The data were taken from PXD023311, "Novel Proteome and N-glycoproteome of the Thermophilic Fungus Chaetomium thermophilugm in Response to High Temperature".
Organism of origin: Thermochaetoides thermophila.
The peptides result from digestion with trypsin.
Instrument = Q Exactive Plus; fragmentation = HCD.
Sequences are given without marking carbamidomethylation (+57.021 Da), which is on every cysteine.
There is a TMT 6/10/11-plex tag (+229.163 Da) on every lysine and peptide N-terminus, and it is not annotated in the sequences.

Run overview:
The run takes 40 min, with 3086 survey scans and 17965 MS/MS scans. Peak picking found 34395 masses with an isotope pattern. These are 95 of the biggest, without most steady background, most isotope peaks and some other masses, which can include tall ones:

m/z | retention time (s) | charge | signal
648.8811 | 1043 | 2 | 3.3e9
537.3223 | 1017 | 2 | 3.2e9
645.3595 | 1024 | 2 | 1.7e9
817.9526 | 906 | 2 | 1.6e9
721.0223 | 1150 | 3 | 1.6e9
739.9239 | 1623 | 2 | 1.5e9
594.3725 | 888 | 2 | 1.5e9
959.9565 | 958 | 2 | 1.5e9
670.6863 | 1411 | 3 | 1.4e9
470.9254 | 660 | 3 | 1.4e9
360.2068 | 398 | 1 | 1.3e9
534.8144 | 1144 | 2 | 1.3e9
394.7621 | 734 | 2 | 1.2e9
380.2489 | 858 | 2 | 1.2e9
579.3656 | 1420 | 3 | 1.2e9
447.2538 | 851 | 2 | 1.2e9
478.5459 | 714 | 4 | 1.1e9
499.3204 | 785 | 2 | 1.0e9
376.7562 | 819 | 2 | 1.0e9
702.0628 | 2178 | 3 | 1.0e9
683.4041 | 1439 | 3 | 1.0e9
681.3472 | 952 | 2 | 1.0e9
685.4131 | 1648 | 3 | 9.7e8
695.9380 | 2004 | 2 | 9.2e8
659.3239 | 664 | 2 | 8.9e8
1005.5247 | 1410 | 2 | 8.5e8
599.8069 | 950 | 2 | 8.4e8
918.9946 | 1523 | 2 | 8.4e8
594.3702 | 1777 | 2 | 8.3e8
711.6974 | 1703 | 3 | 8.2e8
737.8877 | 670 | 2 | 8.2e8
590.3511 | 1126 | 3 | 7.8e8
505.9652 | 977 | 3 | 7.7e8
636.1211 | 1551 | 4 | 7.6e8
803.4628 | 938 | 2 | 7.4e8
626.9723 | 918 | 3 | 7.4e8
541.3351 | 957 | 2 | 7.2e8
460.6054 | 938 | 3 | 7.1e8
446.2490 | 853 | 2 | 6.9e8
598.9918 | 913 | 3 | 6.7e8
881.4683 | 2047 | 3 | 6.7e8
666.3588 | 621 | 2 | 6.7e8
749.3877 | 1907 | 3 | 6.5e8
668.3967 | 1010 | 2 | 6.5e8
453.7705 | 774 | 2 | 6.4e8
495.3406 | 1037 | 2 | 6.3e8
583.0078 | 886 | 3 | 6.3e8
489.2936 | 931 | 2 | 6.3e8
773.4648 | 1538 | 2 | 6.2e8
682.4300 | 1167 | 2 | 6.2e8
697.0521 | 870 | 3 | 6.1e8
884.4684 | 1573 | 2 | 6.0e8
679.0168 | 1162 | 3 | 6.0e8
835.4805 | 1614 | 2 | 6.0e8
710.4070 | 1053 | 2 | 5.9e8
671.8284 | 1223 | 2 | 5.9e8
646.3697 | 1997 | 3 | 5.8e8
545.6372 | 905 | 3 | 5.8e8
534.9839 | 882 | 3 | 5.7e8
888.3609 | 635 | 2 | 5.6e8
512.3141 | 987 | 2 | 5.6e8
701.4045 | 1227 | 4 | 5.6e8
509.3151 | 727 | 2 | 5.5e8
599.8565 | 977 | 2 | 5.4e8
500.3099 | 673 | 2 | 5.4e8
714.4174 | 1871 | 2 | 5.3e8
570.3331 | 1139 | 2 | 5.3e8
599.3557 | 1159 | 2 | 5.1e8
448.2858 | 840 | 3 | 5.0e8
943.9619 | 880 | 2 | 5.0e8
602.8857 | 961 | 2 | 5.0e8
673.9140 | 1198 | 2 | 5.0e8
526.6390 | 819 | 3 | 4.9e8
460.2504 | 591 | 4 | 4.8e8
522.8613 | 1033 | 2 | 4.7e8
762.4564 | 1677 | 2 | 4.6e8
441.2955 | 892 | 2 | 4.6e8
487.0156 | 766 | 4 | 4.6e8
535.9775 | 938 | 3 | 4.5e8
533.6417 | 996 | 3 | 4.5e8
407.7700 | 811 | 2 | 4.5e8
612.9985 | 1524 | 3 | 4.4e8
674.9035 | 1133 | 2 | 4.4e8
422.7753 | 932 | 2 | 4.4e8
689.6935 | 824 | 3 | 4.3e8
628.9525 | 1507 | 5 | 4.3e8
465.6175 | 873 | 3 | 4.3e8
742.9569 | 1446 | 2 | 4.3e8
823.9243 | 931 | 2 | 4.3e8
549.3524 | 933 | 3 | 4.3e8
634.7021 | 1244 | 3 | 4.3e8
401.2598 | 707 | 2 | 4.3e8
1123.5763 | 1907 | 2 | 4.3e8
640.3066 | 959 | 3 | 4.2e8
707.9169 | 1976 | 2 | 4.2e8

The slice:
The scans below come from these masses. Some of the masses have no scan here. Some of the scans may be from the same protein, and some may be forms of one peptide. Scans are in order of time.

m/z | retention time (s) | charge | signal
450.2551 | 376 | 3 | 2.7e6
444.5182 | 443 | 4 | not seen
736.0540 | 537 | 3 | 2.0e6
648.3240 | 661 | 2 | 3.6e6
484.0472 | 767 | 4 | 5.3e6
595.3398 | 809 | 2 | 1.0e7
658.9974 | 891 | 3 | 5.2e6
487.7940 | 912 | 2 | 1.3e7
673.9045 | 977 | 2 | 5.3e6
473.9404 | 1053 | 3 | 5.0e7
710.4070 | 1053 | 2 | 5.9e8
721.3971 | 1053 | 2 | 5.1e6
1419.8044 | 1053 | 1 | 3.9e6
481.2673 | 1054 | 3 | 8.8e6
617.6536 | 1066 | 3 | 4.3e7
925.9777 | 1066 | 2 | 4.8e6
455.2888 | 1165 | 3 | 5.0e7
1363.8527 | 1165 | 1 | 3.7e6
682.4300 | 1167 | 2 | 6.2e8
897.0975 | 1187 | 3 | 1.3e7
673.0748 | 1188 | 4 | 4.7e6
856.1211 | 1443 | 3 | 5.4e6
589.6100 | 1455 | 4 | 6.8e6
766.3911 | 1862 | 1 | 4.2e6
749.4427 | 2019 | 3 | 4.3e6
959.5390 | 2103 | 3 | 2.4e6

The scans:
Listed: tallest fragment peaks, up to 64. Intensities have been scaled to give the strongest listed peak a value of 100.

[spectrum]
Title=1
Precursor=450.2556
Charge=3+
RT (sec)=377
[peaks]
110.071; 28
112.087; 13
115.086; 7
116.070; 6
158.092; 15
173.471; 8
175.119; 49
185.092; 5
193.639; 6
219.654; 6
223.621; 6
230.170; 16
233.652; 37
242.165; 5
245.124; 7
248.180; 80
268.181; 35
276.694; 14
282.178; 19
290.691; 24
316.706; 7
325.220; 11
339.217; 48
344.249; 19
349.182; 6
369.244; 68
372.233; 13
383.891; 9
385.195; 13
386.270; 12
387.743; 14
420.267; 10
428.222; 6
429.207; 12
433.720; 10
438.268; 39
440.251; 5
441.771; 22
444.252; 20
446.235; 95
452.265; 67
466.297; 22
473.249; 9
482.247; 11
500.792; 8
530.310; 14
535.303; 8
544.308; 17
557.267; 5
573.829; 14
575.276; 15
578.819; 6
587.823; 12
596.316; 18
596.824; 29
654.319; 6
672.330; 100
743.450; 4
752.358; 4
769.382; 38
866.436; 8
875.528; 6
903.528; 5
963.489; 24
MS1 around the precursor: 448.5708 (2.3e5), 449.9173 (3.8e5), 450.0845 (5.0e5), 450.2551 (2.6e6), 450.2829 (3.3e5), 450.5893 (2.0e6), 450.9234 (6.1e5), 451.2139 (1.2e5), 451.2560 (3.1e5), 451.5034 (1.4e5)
Suggested sequence: RPPPPEPSSR (confidence 99%)
Source protein: THO complex subunit 2 (CTHT_0037990, G0S891, Chaetomium thermophilum)
Interpreted peaks:
Imm-R-NH3: 112.087
y1-NH3: 158.092
y1: 175.119
internal PS: 185.092
b1 2+: 193.639
y4 2+: 223.621
whole tag: 230.170
b2-NH3 2+: 233.652
b2 2+: 242.165
y2-NH3: 245.124
b3-NH3 2+: 282.178
b3 2+: 290.691
b4 2+: 339.217
y3: 349.182
y7 2+: 385.195
b1: 386.270
b5 2+: 387.743
y4-H2O: 428.222
y4-NH3: 429.207
y8 2+: 433.720
precursor-H2O 3+: 444.252
y4: 446.235
b6 2+: 452.265
b2-NH3: 466.297
y9 2+: 482.247
b7 2+: 500.792
b8-H2O 2+: 535.303
b8 2+: 544.308
y5-H2O: 557.267
y5: 575.276
b9-H2O 2+: 578.819
b9 2+: 587.823
y6-H2O: 654.319
y6: 672.330
y7-NH3: 752.358
y7: 769.382
y8: 866.436
a6: 875.528
b6: 903.528
y9: 963.489

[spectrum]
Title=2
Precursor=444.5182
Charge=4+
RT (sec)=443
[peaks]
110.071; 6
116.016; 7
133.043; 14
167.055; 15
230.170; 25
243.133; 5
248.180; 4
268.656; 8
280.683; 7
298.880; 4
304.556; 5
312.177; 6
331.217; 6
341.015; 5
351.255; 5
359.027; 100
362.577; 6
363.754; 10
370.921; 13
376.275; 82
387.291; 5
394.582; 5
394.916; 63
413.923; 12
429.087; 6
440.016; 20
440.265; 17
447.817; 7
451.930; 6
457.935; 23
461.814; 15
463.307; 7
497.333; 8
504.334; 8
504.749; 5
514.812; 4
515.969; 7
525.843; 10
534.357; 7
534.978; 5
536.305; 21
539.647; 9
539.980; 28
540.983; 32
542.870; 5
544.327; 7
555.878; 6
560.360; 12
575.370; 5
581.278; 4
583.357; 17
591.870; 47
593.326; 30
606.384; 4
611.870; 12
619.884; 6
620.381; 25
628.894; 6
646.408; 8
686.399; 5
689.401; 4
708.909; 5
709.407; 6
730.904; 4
Suggested sequence: KRPVAGDGCK (confidence 90%)
Source protein: Ribosome biogenesis protein YTM1 (YTM1, G0SFB5, Chaetomium thermophilum)
Interpreted peaks:
Imm-C(cam): 133.043
whole tag: 230.170
y2 2+: 268.656
b2-NH3 2+: 363.754
y1: 376.275
b7 3+: 394.916
b8 3+: 413.923
precursor-H2O 4+: 440.016
precursor-NH3 4+: 440.265
b4-NH3 2+: 461.814
b5-NH3 2+: 497.333
b6-NH3 2+: 525.843
b6 2+: 534.357
y2: 536.305
b7-NH3 2+: 583.357
b7 2+: 591.870
y3: 593.326
b8-NH3 2+: 611.870
b8 2+: 620.381

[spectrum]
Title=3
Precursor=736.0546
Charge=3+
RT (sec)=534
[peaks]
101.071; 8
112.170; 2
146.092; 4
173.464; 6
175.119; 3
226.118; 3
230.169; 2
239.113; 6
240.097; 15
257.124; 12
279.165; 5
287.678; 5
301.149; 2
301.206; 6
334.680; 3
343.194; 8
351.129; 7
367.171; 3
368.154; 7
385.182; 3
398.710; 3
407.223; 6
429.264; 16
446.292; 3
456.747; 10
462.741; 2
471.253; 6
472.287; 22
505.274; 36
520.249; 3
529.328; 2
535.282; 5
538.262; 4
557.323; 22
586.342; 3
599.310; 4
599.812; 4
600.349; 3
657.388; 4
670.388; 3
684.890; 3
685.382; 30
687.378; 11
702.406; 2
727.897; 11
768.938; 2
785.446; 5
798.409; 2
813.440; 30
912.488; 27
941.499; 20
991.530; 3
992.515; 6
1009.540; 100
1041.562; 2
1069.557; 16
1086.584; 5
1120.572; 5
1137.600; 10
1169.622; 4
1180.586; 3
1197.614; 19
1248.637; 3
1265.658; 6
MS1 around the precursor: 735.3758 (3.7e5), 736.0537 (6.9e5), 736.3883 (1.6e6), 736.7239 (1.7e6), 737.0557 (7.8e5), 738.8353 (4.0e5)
Suggested sequence: AQQQQQQQPPQSQPLSR (confidence 99%)
Source protein: Putative spindle pole body component alp6 protein (CTHT_0063320, G0SED1, Chaetomium thermophilum)
Interpreted peaks:
Imm-Q: 101.071
y1: 175.119
internal QP: 226.118
whole tag: 230.169
internal QQ: 257.124
b1: 301.206
internal QQQ: 385.182
b2: 429.264
y8 2+: 456.747
y4: 472.287
y9 2+: 505.274
a3: 529.328
internal PPQSQ: 538.262
b3: 557.323
y5: 600.349
a4: 657.388
b4: 685.382
y6: 687.378
a5: 785.446
y7-NH3: 798.409
b5: 813.440
y8: 912.488
b6: 941.499
y9-H2O: 991.530
y9-NH3: 992.515
y9: 1009.540
a7: 1041.562
b7: 1069.557
y10-NH3: 1120.572
y10: 1137.600
a8: 1169.622
b8-NH3: 1180.586
b8: 1197.614
y11-NH3: 1248.637
y11: 1265.658

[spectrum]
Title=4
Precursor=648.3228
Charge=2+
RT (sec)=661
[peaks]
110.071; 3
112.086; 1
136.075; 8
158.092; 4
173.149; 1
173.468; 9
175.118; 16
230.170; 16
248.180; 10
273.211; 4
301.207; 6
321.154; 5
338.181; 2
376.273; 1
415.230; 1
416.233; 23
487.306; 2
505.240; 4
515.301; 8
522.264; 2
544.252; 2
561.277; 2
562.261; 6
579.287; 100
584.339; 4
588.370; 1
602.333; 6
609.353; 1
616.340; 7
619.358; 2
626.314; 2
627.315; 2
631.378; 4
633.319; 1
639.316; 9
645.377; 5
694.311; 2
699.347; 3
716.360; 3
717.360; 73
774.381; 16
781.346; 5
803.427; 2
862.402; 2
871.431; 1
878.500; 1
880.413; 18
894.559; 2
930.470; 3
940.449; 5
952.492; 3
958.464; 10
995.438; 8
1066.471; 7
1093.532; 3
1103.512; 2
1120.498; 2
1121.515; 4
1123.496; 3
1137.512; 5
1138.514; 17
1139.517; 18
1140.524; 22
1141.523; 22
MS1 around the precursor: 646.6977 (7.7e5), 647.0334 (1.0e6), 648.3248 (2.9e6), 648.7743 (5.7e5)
Suggested sequence: ADVSDGPSYR (confidence 99%)
Source protein: THO complex subunit 2 (CTHT_0037990, G0S891, Chaetomium thermophilum)
Interpreted peaks:
Imm-R-NH3: 112.086
Imm-Y: 136.075
y1-NH3: 158.092
y1: 175.118
whole tag: 230.170
a1: 273.211
b1: 301.207
y2-NH3: 321.154
y2: 338.181
b2: 416.233
a3: 487.306
y4-NH3: 505.240
b3: 515.301
y4: 522.264
y5-H2O: 561.277
y5-NH3: 562.261
y5: 579.287
b4: 602.333
precursor-H2O 2+: 639.316
y6: 694.311
b5-H2O: 699.347
b5: 717.360
b6: 774.381
y7: 781.346
y8-H2O: 862.402
b7: 871.431
y8: 880.413
a8: 930.470
b8-H2O: 940.449
b8: 958.464
y9: 995.438
b9-H2O: 1103.512

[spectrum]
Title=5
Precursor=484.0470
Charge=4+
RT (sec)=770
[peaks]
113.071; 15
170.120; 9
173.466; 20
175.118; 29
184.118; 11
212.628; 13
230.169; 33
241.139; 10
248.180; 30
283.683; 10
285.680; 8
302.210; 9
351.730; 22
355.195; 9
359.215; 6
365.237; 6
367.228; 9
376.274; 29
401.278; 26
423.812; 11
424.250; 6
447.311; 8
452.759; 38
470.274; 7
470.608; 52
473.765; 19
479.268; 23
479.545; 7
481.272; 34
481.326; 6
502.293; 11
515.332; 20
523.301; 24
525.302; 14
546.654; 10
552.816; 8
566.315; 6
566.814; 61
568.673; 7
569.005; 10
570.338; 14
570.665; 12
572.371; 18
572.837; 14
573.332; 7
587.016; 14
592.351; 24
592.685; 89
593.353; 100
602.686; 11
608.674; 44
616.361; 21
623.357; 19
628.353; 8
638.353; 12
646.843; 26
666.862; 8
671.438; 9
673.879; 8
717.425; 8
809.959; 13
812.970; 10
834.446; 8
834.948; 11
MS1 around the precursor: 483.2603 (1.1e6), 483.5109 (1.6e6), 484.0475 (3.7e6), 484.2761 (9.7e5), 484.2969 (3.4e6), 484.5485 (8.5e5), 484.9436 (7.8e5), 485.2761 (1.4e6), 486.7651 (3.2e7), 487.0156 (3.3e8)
Suggested sequence: KDSDVEIVGKR (confidence 99%)
Source protein: Elongation factor Tu (CTHT_0065730, G0SGB5, Chaetomium thermophilum)
Interpreted peaks:
y1: 175.118
whole tag: 230.169
b2 2+: 351.730
y5 2+: 401.278
b4 2+: 452.759
precursor-H2O 4+: 479.545
b5 2+: 502.293
y7 2+: 515.332
b6 2+: 566.814
y3-NH3: 572.371
b10 3+: 587.016
y9 2+: 616.361
b7 2+: 623.357
y4-NH3: 671.438
y10 2+: 673.879

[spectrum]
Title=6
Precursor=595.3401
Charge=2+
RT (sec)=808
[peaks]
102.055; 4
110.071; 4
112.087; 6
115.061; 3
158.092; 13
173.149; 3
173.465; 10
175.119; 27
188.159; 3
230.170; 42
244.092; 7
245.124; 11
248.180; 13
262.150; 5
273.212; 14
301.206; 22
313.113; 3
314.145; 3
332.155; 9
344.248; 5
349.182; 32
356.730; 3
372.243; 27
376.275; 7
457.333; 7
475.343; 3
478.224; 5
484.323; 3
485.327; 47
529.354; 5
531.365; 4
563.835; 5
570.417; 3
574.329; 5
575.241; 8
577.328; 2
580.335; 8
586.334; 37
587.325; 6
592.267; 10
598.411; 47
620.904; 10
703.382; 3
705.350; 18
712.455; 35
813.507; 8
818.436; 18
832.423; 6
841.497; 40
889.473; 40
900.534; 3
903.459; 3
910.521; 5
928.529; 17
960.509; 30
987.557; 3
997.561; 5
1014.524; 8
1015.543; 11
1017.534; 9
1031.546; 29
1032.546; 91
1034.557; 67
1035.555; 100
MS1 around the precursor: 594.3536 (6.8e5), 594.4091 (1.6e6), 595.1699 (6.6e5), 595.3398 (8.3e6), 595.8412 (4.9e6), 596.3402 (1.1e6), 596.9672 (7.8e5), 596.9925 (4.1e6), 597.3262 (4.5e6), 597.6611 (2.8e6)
Suggested sequence: AALINESSR (confidence 99%)
Source protein: THO complex subunit 2 (CTHT_0037990, G0S891, Chaetomium thermophilum)
Interpreted peaks:
Imm-E: 102.055
Imm-R-NH3: 112.087
y1-NH3: 158.092
y1: 175.119
whole tag: 230.170
internal NE: 244.092
y2-NH3: 245.124
y2: 262.150
a1: 273.212
b1: 301.206
y3-NH3: 332.155
a2: 344.248
y3: 349.182
b2: 372.243
a3: 457.333
y4: 478.224
b3: 485.327
a4: 570.417
y5-NH3: 575.241
precursor-H2O 2+: 586.334
y5: 592.267
b4: 598.411
y6: 705.350
b5: 712.455
a6: 813.507
y7: 818.436
b6: 841.497
y8: 889.473
a7: 900.534
b7-H2O: 910.521
b7: 928.529

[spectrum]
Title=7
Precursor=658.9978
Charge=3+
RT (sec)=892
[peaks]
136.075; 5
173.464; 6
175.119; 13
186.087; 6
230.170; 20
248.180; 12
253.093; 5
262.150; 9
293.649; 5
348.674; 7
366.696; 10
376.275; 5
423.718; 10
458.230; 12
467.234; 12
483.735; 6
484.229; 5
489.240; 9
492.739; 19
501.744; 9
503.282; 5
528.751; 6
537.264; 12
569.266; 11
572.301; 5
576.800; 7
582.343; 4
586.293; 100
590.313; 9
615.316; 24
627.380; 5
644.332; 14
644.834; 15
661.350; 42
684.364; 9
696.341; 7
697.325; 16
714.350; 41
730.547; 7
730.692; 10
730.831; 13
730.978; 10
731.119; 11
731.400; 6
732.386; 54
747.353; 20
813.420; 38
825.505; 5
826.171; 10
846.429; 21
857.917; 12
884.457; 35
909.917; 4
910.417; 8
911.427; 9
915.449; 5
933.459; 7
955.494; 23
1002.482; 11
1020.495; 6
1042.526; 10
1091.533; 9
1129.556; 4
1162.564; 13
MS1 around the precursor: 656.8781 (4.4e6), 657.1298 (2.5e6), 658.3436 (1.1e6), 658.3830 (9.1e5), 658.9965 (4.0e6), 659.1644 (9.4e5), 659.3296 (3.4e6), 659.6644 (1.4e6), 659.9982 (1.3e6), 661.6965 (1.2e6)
Suggested sequence: WSSAANSSAAVQPGQER (confidence 99%)
Source protein: Ribosome biogenesis protein YTM1 (YTM1, G0SFB5, Chaetomium thermophilum)
Interpreted peaks:
y1: 175.119
internal AN: 186.087
whole tag: 230.170
y5 2+: 293.649
y6-H2O 2+: 348.674
y4: 489.240
b2: 503.282
y5-NH3: 569.266
b3-H2O: 572.301
y5: 586.293
b3: 590.313
b4: 661.350
y6-H2O: 696.341
y6-NH3: 697.325
y6: 714.350
b5: 732.386
y7: 813.420
b6: 846.429
y8: 884.457
b7-H2O: 915.449
b7: 933.459
y9: 955.494
b8-H2O: 1002.482
b8: 1020.495
y10: 1042.526
b9: 1091.533
y11: 1129.556
b10: 1162.564

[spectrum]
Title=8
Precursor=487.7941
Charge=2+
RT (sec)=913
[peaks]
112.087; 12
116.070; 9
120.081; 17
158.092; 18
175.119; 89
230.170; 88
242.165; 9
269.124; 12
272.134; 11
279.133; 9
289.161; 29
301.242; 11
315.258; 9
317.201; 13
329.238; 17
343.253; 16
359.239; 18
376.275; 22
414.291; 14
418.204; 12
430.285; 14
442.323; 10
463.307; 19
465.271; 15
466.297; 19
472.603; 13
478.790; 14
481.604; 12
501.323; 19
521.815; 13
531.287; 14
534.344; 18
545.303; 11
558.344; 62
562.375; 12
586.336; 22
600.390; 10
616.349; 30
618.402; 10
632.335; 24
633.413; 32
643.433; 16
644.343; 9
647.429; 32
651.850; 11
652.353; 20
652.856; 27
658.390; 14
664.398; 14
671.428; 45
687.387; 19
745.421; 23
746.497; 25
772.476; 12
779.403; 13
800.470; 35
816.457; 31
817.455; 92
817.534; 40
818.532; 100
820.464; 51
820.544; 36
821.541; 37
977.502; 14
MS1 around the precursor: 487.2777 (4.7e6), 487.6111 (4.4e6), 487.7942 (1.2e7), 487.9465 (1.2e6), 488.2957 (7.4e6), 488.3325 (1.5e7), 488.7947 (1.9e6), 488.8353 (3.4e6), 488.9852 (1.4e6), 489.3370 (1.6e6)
Suggested sequence: SIAGLER (confidence 75%); something unlisted (confidence 25%)
Source protein: 3-dehydrosphinganine reductase (CTHT_0022810, G0S4H2, Chaetomium thermophilum), if the peptide is right
Interpreted peaks:
Imm-R-NH3: 112.087
y1-NH3: 158.092
y1: 175.119
whole tag: 230.170
b1: 317.201
b2: 430.285
precursor-H2O 2+: 478.790
b3: 501.323
y5: 545.303
b4: 558.344
a5: 643.433
y6: 658.390
b5: 671.428
a6: 772.476
b6: 800.470

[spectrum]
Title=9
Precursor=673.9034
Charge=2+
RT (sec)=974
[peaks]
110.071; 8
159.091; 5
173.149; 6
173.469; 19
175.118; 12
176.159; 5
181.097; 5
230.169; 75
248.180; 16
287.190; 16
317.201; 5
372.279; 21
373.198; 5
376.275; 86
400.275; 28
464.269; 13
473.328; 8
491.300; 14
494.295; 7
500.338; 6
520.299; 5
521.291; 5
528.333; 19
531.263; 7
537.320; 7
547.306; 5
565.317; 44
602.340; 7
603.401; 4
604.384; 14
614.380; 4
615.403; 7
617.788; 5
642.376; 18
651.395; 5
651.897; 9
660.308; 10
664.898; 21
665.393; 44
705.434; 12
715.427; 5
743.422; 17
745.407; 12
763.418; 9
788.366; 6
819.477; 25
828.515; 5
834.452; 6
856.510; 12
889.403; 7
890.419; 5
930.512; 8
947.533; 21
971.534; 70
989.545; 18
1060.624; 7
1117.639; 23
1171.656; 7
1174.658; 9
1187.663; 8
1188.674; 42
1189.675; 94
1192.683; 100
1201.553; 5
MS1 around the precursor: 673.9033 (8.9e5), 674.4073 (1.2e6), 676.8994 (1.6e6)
Suggested sequence: GIQNTLDK (confidence 99%)
Source protein: THO complex subunit 2 (CTHT_0037990, G0S891, Chaetomium thermophilum)
Interpreted peaks:
whole tag: 230.169
b1: 287.190
a2: 372.279
y1: 376.275
b2: 400.275
y2: 491.300
a3: 500.338
b3: 528.333
y3: 604.384
a4: 614.380
b4: 642.376
precursor-H2O 2+: 664.898
precursor-NH3 2+: 665.393
y4: 705.434
a5: 715.427
b5: 743.422
y5: 819.477
a6: 828.515
b6: 856.510
y6-NH3: 930.512
y6: 947.533
b7: 971.534
y7: 1060.624

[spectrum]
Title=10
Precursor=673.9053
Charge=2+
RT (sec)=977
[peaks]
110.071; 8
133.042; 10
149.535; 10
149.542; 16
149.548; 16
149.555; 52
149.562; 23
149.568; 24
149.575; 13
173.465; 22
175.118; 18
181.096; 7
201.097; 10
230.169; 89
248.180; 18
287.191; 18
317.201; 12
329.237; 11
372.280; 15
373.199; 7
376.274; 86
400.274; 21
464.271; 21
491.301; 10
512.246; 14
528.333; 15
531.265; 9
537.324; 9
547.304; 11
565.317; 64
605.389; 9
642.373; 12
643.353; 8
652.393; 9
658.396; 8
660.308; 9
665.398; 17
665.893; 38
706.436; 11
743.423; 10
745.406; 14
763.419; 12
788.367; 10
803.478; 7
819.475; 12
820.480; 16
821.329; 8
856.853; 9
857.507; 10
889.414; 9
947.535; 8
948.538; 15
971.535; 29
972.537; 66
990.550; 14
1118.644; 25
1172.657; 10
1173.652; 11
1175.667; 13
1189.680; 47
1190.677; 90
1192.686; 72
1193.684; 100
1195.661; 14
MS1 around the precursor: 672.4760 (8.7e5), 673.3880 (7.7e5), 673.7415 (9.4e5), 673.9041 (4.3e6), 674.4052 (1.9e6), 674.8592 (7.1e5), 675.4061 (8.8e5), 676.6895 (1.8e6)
The same precursor as scan 9 and at about the same time. Recurring here: that scan's b3, b4, b5, b7, y1, y2, y5 and y6.
Suggested sequence: GIQNTLDK (confidence 99%)
Source protein: THO complex subunit 2 (CTHT_0037990, G0S891, Chaetomium thermophilum)
Interpreted peaks:
whole tag: 230.169
b1: 287.191
a2: 372.280
y1: 376.274
b2: 400.274
y2: 491.301
b3: 528.333
b4: 642.373
b5: 743.423
y5: 819.475
y6: 947.535
b7: 971.535

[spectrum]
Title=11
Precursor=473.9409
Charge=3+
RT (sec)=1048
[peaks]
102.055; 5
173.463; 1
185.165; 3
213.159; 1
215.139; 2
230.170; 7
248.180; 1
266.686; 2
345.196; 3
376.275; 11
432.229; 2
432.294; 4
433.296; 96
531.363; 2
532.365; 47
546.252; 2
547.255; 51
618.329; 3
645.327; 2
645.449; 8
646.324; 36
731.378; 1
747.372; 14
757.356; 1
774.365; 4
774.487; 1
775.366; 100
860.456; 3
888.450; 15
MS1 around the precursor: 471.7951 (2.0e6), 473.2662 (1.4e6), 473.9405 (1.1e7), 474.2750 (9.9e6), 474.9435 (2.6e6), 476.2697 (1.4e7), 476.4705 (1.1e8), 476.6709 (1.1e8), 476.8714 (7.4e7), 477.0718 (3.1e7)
Suggested sequence: DSDVEIVGK (confidence 99%)
Source protein: Elongation factor Tu (CTHT_0065730, G0SGB5, Chaetomium thermophilum)
Interpreted peaks:
Imm-E: 102.055
internal IV-CO: 185.165
internal IV: 213.159
whole tag: 230.170
y3 2+: 266.686
b1: 345.196
y1: 376.275
b2: 432.229
y2: 433.296
y3: 532.365
b3: 547.255
a4: 618.329
y4: 645.449
b4: 646.324
a5: 747.372
b5-H2O: 757.356
y5: 774.487
b5: 775.366
a6: 860.456
b6: 888.450

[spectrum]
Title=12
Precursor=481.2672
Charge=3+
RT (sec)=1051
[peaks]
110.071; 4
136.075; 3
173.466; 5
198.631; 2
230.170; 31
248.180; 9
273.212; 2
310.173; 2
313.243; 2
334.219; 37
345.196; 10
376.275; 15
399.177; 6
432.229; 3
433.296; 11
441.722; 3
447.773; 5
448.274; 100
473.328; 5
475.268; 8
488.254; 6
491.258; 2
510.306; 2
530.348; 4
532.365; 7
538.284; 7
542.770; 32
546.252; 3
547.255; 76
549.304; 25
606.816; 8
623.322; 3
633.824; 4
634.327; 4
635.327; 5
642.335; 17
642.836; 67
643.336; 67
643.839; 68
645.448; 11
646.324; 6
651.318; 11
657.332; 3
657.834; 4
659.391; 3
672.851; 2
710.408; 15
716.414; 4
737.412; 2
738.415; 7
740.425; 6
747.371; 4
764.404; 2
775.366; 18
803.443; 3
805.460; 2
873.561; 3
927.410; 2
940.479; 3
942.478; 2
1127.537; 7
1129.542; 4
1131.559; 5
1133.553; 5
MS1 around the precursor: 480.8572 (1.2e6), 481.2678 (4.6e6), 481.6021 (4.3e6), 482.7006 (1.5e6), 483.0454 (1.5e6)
Against scan 11, the neutral mass is about 21.98 Da heavier. The peaks in common include scan 11's b1, b2, b3, b4, y1, y2, y3 and y4.
Suggested sequence: DSDVEIVGK, carrying a sodium ion in place of a proton (+21.982 Da) at an undetermined site (confidence 90%)
Source protein: Elongation factor Tu (CTHT_0065730, G0SGB5, Chaetomium thermophilum)
Interpreted peaks:
whole tag: 230.170
b1: 345.196
y1: 376.275
b2: 432.229
y2: 433.296
y6 2+: 448.274
precursor-H2O 3+: 475.268
y3: 532.365
b3: 547.255
y8 2+: 549.304
y4: 645.448
b4: 646.324

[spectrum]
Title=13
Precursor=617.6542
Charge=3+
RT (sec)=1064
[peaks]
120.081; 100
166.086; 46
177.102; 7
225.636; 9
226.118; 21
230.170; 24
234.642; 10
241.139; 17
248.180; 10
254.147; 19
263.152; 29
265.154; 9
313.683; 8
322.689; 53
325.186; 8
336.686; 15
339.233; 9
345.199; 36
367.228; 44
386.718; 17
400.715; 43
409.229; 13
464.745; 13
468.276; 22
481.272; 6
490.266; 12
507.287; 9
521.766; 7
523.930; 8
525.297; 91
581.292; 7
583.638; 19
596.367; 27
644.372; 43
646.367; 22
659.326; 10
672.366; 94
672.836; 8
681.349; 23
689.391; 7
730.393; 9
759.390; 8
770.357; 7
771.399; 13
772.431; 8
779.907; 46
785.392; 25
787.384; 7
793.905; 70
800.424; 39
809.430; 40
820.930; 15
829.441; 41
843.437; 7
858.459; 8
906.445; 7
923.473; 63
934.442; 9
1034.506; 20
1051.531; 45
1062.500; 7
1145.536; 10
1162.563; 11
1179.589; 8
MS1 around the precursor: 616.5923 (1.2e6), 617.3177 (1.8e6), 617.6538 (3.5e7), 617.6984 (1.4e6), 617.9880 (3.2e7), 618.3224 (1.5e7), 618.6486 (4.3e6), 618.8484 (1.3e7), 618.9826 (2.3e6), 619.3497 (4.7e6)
Suggested sequence: HTGFQQNYRPQVF (confidence 99%)
Source protein: Elongation factor Tu (CTHT_0065730, G0SGB5, Chaetomium thermophilum)
Interpreted peaks:
Imm-F: 120.081
y1: 166.086
b2-H2O 2+: 225.636
internal PQ: 226.118
whole tag: 230.170
b2 2+: 234.642
b3-H2O 2+: 254.147
b3 2+: 263.152
y2: 265.154
internal PQV: 325.186
b4 2+: 336.686
a1: 339.233
b1: 367.228
b5 2+: 400.715
b6 2+: 464.745
b2: 468.276
y4: 490.266
b3-H2O: 507.287
b7 2+: 521.766
b3: 525.297
a4: 644.372
y5: 646.367
b4: 672.366
b9-NH3 2+: 672.836
b9 2+: 681.349
a5: 772.431
b11-NH3 2+: 785.392
b11 2+: 793.905
b5: 800.424
y6: 809.430
b12 2+: 843.437
y7-NH3: 906.445
y7: 923.473
y8-NH3: 1034.506
y8: 1051.531
y9-NH3: 1162.563
y9: 1179.589

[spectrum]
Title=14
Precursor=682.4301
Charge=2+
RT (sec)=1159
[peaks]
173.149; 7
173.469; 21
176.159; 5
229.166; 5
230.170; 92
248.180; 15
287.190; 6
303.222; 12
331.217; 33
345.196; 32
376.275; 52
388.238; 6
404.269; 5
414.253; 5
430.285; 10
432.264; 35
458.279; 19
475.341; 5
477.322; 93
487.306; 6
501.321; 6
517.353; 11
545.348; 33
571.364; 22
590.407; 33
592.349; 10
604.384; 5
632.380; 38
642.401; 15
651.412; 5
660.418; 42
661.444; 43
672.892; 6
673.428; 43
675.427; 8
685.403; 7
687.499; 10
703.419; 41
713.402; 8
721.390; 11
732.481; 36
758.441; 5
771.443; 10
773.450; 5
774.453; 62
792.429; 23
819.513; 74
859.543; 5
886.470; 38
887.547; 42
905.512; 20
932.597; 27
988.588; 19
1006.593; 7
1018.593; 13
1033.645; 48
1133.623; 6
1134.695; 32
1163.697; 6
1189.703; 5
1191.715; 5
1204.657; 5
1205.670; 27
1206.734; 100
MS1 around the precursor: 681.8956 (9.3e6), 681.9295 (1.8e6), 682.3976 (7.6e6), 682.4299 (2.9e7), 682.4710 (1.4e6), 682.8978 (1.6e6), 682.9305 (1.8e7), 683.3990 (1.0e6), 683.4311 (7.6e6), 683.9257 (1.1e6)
Suggested sequence: TTLSAAITK (confidence 99%)
Source protein: Elongation factor Tu (CTHT_0065730, G0SGB5, Chaetomium thermophilum)
Interpreted peaks:
whole tag: 230.170
a1: 303.222
b1: 331.217
y1: 376.275
a2: 404.269
b2-H2O: 414.253
b2: 432.264
y2: 477.322
a3: 517.353
b3: 545.348
y3: 590.407
a4: 604.384
b4: 632.380
y4: 661.444
precursor-H2O 2+: 673.428
a5: 675.427
b5-H2O: 685.403
b5: 703.419
y5: 732.481
b6: 774.453
y6: 819.513
y7: 932.597
b8: 988.588
y8: 1033.645
Probable second peptide in the scan: DILAEDTK [z=2] - b2 458.279, b3 571.364, y3 592.349, b4 642.401, y4 721.390, b5 771.443, y5 792.429, b6 886.470, y6 905.512, y7 1018.593

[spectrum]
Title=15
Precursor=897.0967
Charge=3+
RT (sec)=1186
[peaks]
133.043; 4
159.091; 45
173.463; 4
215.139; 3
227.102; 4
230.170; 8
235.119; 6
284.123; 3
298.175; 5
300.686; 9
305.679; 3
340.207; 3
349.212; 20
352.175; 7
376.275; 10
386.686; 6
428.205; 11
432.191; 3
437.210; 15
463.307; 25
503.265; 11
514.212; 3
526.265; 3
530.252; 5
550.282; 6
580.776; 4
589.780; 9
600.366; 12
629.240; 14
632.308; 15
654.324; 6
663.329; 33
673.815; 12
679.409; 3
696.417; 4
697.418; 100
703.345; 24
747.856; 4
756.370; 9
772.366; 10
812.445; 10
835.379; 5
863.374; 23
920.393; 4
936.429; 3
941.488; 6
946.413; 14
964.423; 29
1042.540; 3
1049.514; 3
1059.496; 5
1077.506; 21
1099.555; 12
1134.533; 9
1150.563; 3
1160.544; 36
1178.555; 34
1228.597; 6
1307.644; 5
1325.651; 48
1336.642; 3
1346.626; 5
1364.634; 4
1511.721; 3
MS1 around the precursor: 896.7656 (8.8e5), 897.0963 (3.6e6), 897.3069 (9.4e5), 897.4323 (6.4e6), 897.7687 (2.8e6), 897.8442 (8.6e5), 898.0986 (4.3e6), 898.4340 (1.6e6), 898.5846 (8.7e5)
Suggested sequence: SADEACTLTWPEGTEDPHSK (confidence 99%)
Source protein: Elongation factor Tu (CTHT_0065730, G0SGB5, Chaetomium thermophilum)
Interpreted peaks:
Imm-C(cam): 133.043
Imm-W: 159.091
internal TL: 215.139
internal PE: 227.102
whole tag: 230.170
internal PH: 235.119
internal PEG: 284.123
y3 2+: 300.686
y4-H2O 2+: 340.207
y4 2+: 349.212
y1: 376.275
y2: 463.307
b3: 503.265
internal PEGTE: 514.212
y8 2+: 550.282
y3: 600.366
internal PEGTED: 629.240
b4: 632.308
y10-H2O 2+: 654.324
y10 2+: 663.329
y4-H2O: 679.409
y4: 697.418
b5: 703.345
y11-NH3 2+: 747.856
y11 2+: 756.370
y5: 812.445
a6: 835.379
b6: 863.374
a7: 936.429
y6: 941.488
b7-H2O: 946.413
b7: 964.423
y7: 1042.540
a8: 1049.514
b8-H2O: 1059.496
b8: 1077.506
y8: 1099.555
a9: 1150.563
b9-H2O: 1160.544
b9: 1178.555
y9: 1228.597
y10-H2O: 1307.644
y10: 1325.651
a10: 1336.642
b10-H2O: 1346.626
b10: 1364.634
y11: 1511.721

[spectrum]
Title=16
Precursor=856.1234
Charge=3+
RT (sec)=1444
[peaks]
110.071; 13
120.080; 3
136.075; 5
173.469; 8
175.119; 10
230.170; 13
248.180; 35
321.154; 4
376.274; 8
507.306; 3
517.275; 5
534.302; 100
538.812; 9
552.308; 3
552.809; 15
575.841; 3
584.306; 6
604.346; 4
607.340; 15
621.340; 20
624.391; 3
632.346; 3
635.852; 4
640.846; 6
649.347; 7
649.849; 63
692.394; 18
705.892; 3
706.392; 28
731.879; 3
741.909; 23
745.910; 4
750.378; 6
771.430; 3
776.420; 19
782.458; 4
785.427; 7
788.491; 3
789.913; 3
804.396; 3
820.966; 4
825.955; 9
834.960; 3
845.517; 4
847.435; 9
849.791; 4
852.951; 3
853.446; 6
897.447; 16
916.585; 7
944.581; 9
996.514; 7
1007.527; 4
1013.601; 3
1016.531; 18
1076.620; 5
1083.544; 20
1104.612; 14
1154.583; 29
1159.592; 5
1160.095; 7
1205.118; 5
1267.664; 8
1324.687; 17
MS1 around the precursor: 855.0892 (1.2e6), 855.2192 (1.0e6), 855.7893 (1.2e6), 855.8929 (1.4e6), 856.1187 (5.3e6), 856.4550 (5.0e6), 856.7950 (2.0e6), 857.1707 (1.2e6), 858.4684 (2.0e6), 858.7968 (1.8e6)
Suggested sequence: unknown

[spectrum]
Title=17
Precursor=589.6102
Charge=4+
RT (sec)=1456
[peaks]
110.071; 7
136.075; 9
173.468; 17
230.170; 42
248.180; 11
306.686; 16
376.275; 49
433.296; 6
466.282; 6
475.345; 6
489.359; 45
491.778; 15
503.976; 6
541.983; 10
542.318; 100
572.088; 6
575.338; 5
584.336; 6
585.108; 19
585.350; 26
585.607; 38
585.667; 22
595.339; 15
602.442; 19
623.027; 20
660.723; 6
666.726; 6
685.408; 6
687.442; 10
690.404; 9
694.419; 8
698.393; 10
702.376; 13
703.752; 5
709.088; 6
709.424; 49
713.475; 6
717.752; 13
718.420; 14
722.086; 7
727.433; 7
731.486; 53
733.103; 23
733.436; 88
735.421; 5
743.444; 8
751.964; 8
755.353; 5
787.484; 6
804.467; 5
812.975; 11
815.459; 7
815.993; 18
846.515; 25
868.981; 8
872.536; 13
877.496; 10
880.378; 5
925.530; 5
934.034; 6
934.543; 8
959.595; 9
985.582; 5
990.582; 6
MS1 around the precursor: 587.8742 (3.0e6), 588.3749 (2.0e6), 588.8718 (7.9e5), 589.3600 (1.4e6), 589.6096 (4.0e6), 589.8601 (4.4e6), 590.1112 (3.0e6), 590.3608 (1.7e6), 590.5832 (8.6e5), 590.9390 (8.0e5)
Suggested sequence: not identified

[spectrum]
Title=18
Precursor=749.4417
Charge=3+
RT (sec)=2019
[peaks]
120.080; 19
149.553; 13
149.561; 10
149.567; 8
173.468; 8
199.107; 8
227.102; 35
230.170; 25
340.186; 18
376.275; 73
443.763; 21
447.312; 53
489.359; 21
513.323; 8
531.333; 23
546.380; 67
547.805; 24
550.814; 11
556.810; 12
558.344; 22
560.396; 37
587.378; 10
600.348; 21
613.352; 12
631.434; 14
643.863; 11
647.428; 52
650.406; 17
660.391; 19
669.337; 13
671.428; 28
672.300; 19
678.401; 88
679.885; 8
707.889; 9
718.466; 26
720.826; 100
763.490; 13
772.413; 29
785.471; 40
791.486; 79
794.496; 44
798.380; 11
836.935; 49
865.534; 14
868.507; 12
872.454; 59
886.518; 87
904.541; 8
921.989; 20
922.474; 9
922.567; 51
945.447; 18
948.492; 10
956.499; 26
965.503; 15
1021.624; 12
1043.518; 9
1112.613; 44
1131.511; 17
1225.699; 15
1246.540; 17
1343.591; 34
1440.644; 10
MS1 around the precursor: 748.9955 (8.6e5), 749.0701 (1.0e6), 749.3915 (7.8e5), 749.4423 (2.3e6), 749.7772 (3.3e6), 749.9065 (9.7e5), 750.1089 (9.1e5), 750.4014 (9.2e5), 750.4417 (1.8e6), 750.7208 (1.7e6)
Suggested sequence: QTVLNTPELVGAFTGLK (confidence 99%)
Source protein: tRNA wybutosine-synthesizing protein 4 (CTHT_0005830, G0RY89, Chaetomium thermophilum)
Interpreted peaks:
Imm-F: 120.080
whole tag: 230.170
internal PEL: 340.186
y1: 376.275
y2: 489.359
y3: 546.380
b3: 558.344
y4: 647.428
b4: 671.428
b5: 785.471
y5: 794.496
y6: 865.534
b6-H2O: 868.507
b6: 886.518
y7-H2O: 904.541
y8: 1021.624
b8: 1112.613
b9: 1225.699

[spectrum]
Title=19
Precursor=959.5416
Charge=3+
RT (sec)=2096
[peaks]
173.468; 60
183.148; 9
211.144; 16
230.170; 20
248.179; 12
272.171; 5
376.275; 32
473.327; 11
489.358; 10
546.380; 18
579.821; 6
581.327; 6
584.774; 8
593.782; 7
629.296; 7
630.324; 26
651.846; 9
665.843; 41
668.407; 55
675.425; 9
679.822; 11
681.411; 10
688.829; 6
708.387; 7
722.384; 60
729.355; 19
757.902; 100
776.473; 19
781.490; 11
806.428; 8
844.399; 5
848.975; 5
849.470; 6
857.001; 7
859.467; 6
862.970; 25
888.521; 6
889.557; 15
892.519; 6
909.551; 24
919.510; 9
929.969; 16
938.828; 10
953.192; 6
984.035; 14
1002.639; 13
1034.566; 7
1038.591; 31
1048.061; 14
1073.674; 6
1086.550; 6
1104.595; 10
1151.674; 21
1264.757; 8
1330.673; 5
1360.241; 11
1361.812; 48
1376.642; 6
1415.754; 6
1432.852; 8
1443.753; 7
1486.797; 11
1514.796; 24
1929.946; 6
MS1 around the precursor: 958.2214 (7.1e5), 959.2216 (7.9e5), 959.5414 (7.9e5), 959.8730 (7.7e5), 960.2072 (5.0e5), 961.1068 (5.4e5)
Suggested sequence: SSGRPESLSEALAPLIEQIPSVLPR picked at isotope +1 (confidence 90%)
Source protein: THO complex subunit 2 (CTHT_0037990, G0S891, Chaetomium thermophilum)
Interpreted peaks:
internal PL-CO: 183.148
internal PL: 211.144
whole tag: 230.170
y2: 272.171
internal PLIEQ: 581.327
b10 2+: 630.324
b11 2+: 665.843
y6: 668.407
y12 2+: 681.411
b12 2+: 722.384
b13 2+: 757.902
y7: 781.490
b14 2+: 806.428
b15 2+: 862.970
y8-NH3: 892.519
y8: 909.551
b16 2+: 919.510
precursor-H2O 3+: 953.192
b17 2+: 984.035
y9: 1038.591
b18 2+: 1048.061
b19 2+: 1104.595
y10: 1151.674
y11: 1264.757
b11: 1330.673
y12: 1361.812
y13: 1432.852
b12: 1443.753
a13: 1486.797
b13: 1514.796

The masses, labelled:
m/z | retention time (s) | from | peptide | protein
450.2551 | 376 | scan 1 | RPPPPEPSSR | THO complex subunit 2 (G0S891)
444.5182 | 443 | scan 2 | KRPVAGDGCK | YTM1
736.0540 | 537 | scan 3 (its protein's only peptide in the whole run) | AQQQQQQQPPQSQPLSR | Putative spindle pole body component alp6 protein (G0SED1) (rests on one peptide)
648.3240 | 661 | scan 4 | ADVSDGPSYR | THO complex subunit 2 (G0S891)
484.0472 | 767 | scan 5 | KDSDVEIVGKR | Elongation factor Tu (G0SGB5)
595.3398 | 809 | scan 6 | AALINESSR | THO complex subunit 2 (G0S891)
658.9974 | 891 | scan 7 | WSSAANSSAAVQPGQER | YTM1
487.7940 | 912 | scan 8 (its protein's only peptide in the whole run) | SIAGLER (uncertain) | 3-dehydrosphinganine reductase (G0S4H2), if the peptide is right (rests on one peptide)
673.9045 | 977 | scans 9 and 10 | GIQNTLDK | THO complex subunit 2 (G0S891)
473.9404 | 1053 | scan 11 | DSDVEIVGK | Elongation factor Tu (G0SGB5)
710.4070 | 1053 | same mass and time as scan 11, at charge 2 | DSDVEIVGK | Elongation factor Tu (G0SGB5)
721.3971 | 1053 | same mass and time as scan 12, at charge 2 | DSDVEIVGK and a sodium ion in place of a proton (+21.982 Da), position not fixed by the fragments | Elongation factor Tu (G0SGB5)
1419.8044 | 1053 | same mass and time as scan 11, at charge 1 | DSDVEIVGK | Elongation factor Tu (G0SGB5)
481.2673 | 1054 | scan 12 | DSDVEIVGK and a sodium ion in place of a proton (+21.982 Da), position not fixed by the fragments | Elongation factor Tu (G0SGB5)
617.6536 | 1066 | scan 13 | HTGFQQNYRPQVF | Elongation factor Tu (G0SGB5)
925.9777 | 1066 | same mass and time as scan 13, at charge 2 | HTGFQQNYRPQVF | Elongation factor Tu (G0SGB5)
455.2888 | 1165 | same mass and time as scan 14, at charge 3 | TTLSAAITK | Elongation factor Tu (G0SGB5)
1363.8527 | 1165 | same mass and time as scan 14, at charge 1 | TTLSAAITK | Elongation factor Tu (G0SGB5)
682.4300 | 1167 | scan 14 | TTLSAAITK | Elongation factor Tu (G0SGB5)
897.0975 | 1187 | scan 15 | SADEACTLTWPEGTEDPHSK | Elongation factor Tu (G0SGB5)
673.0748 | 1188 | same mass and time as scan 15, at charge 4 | SADEACTLTWPEGTEDPHSK | Elongation factor Tu (G0SGB5)
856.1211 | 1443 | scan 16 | unknown | -
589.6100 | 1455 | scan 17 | unknown | -
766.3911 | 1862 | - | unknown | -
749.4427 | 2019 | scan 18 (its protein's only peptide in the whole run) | QTVLNTPELVGAFTGLK | tRNA wybutosine-synthesizing protein 4 (G0RY89) (rests on one peptide)
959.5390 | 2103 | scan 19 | SSGRPESLSEALAPLIEQIPSVLPR picked at isotope +1 | THO complex subunit 2 (G0S891)

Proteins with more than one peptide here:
- Scans 1, 4, 6, 9, 10 and 19: 5 peptides of THO complex subunit 2 (CTHT_0037990, G0S891, Chaetomium thermophilum). These scans cover residues 712-721, 1183-1207, 1782-1791, 1881-1889 and 2231-2238 of its 2651 residues.
- Scans 2 and 7: 2 peptides of Ribosome biogenesis protein YTM1 (YTM1, G0SFB5, Chaetomium thermophilum). These scans cover residues 129-145 and 453-462 of its 495 residues.
- Scans 5, 11, 12, 13, 14 and 15: 5 peptides of Elongation factor Tu (CTHT_0065730, G0SGB5, Chaetomium thermophilum). These scans cover residues 68-76, 283-293, 365-377 and 380-399 of its 444 residues.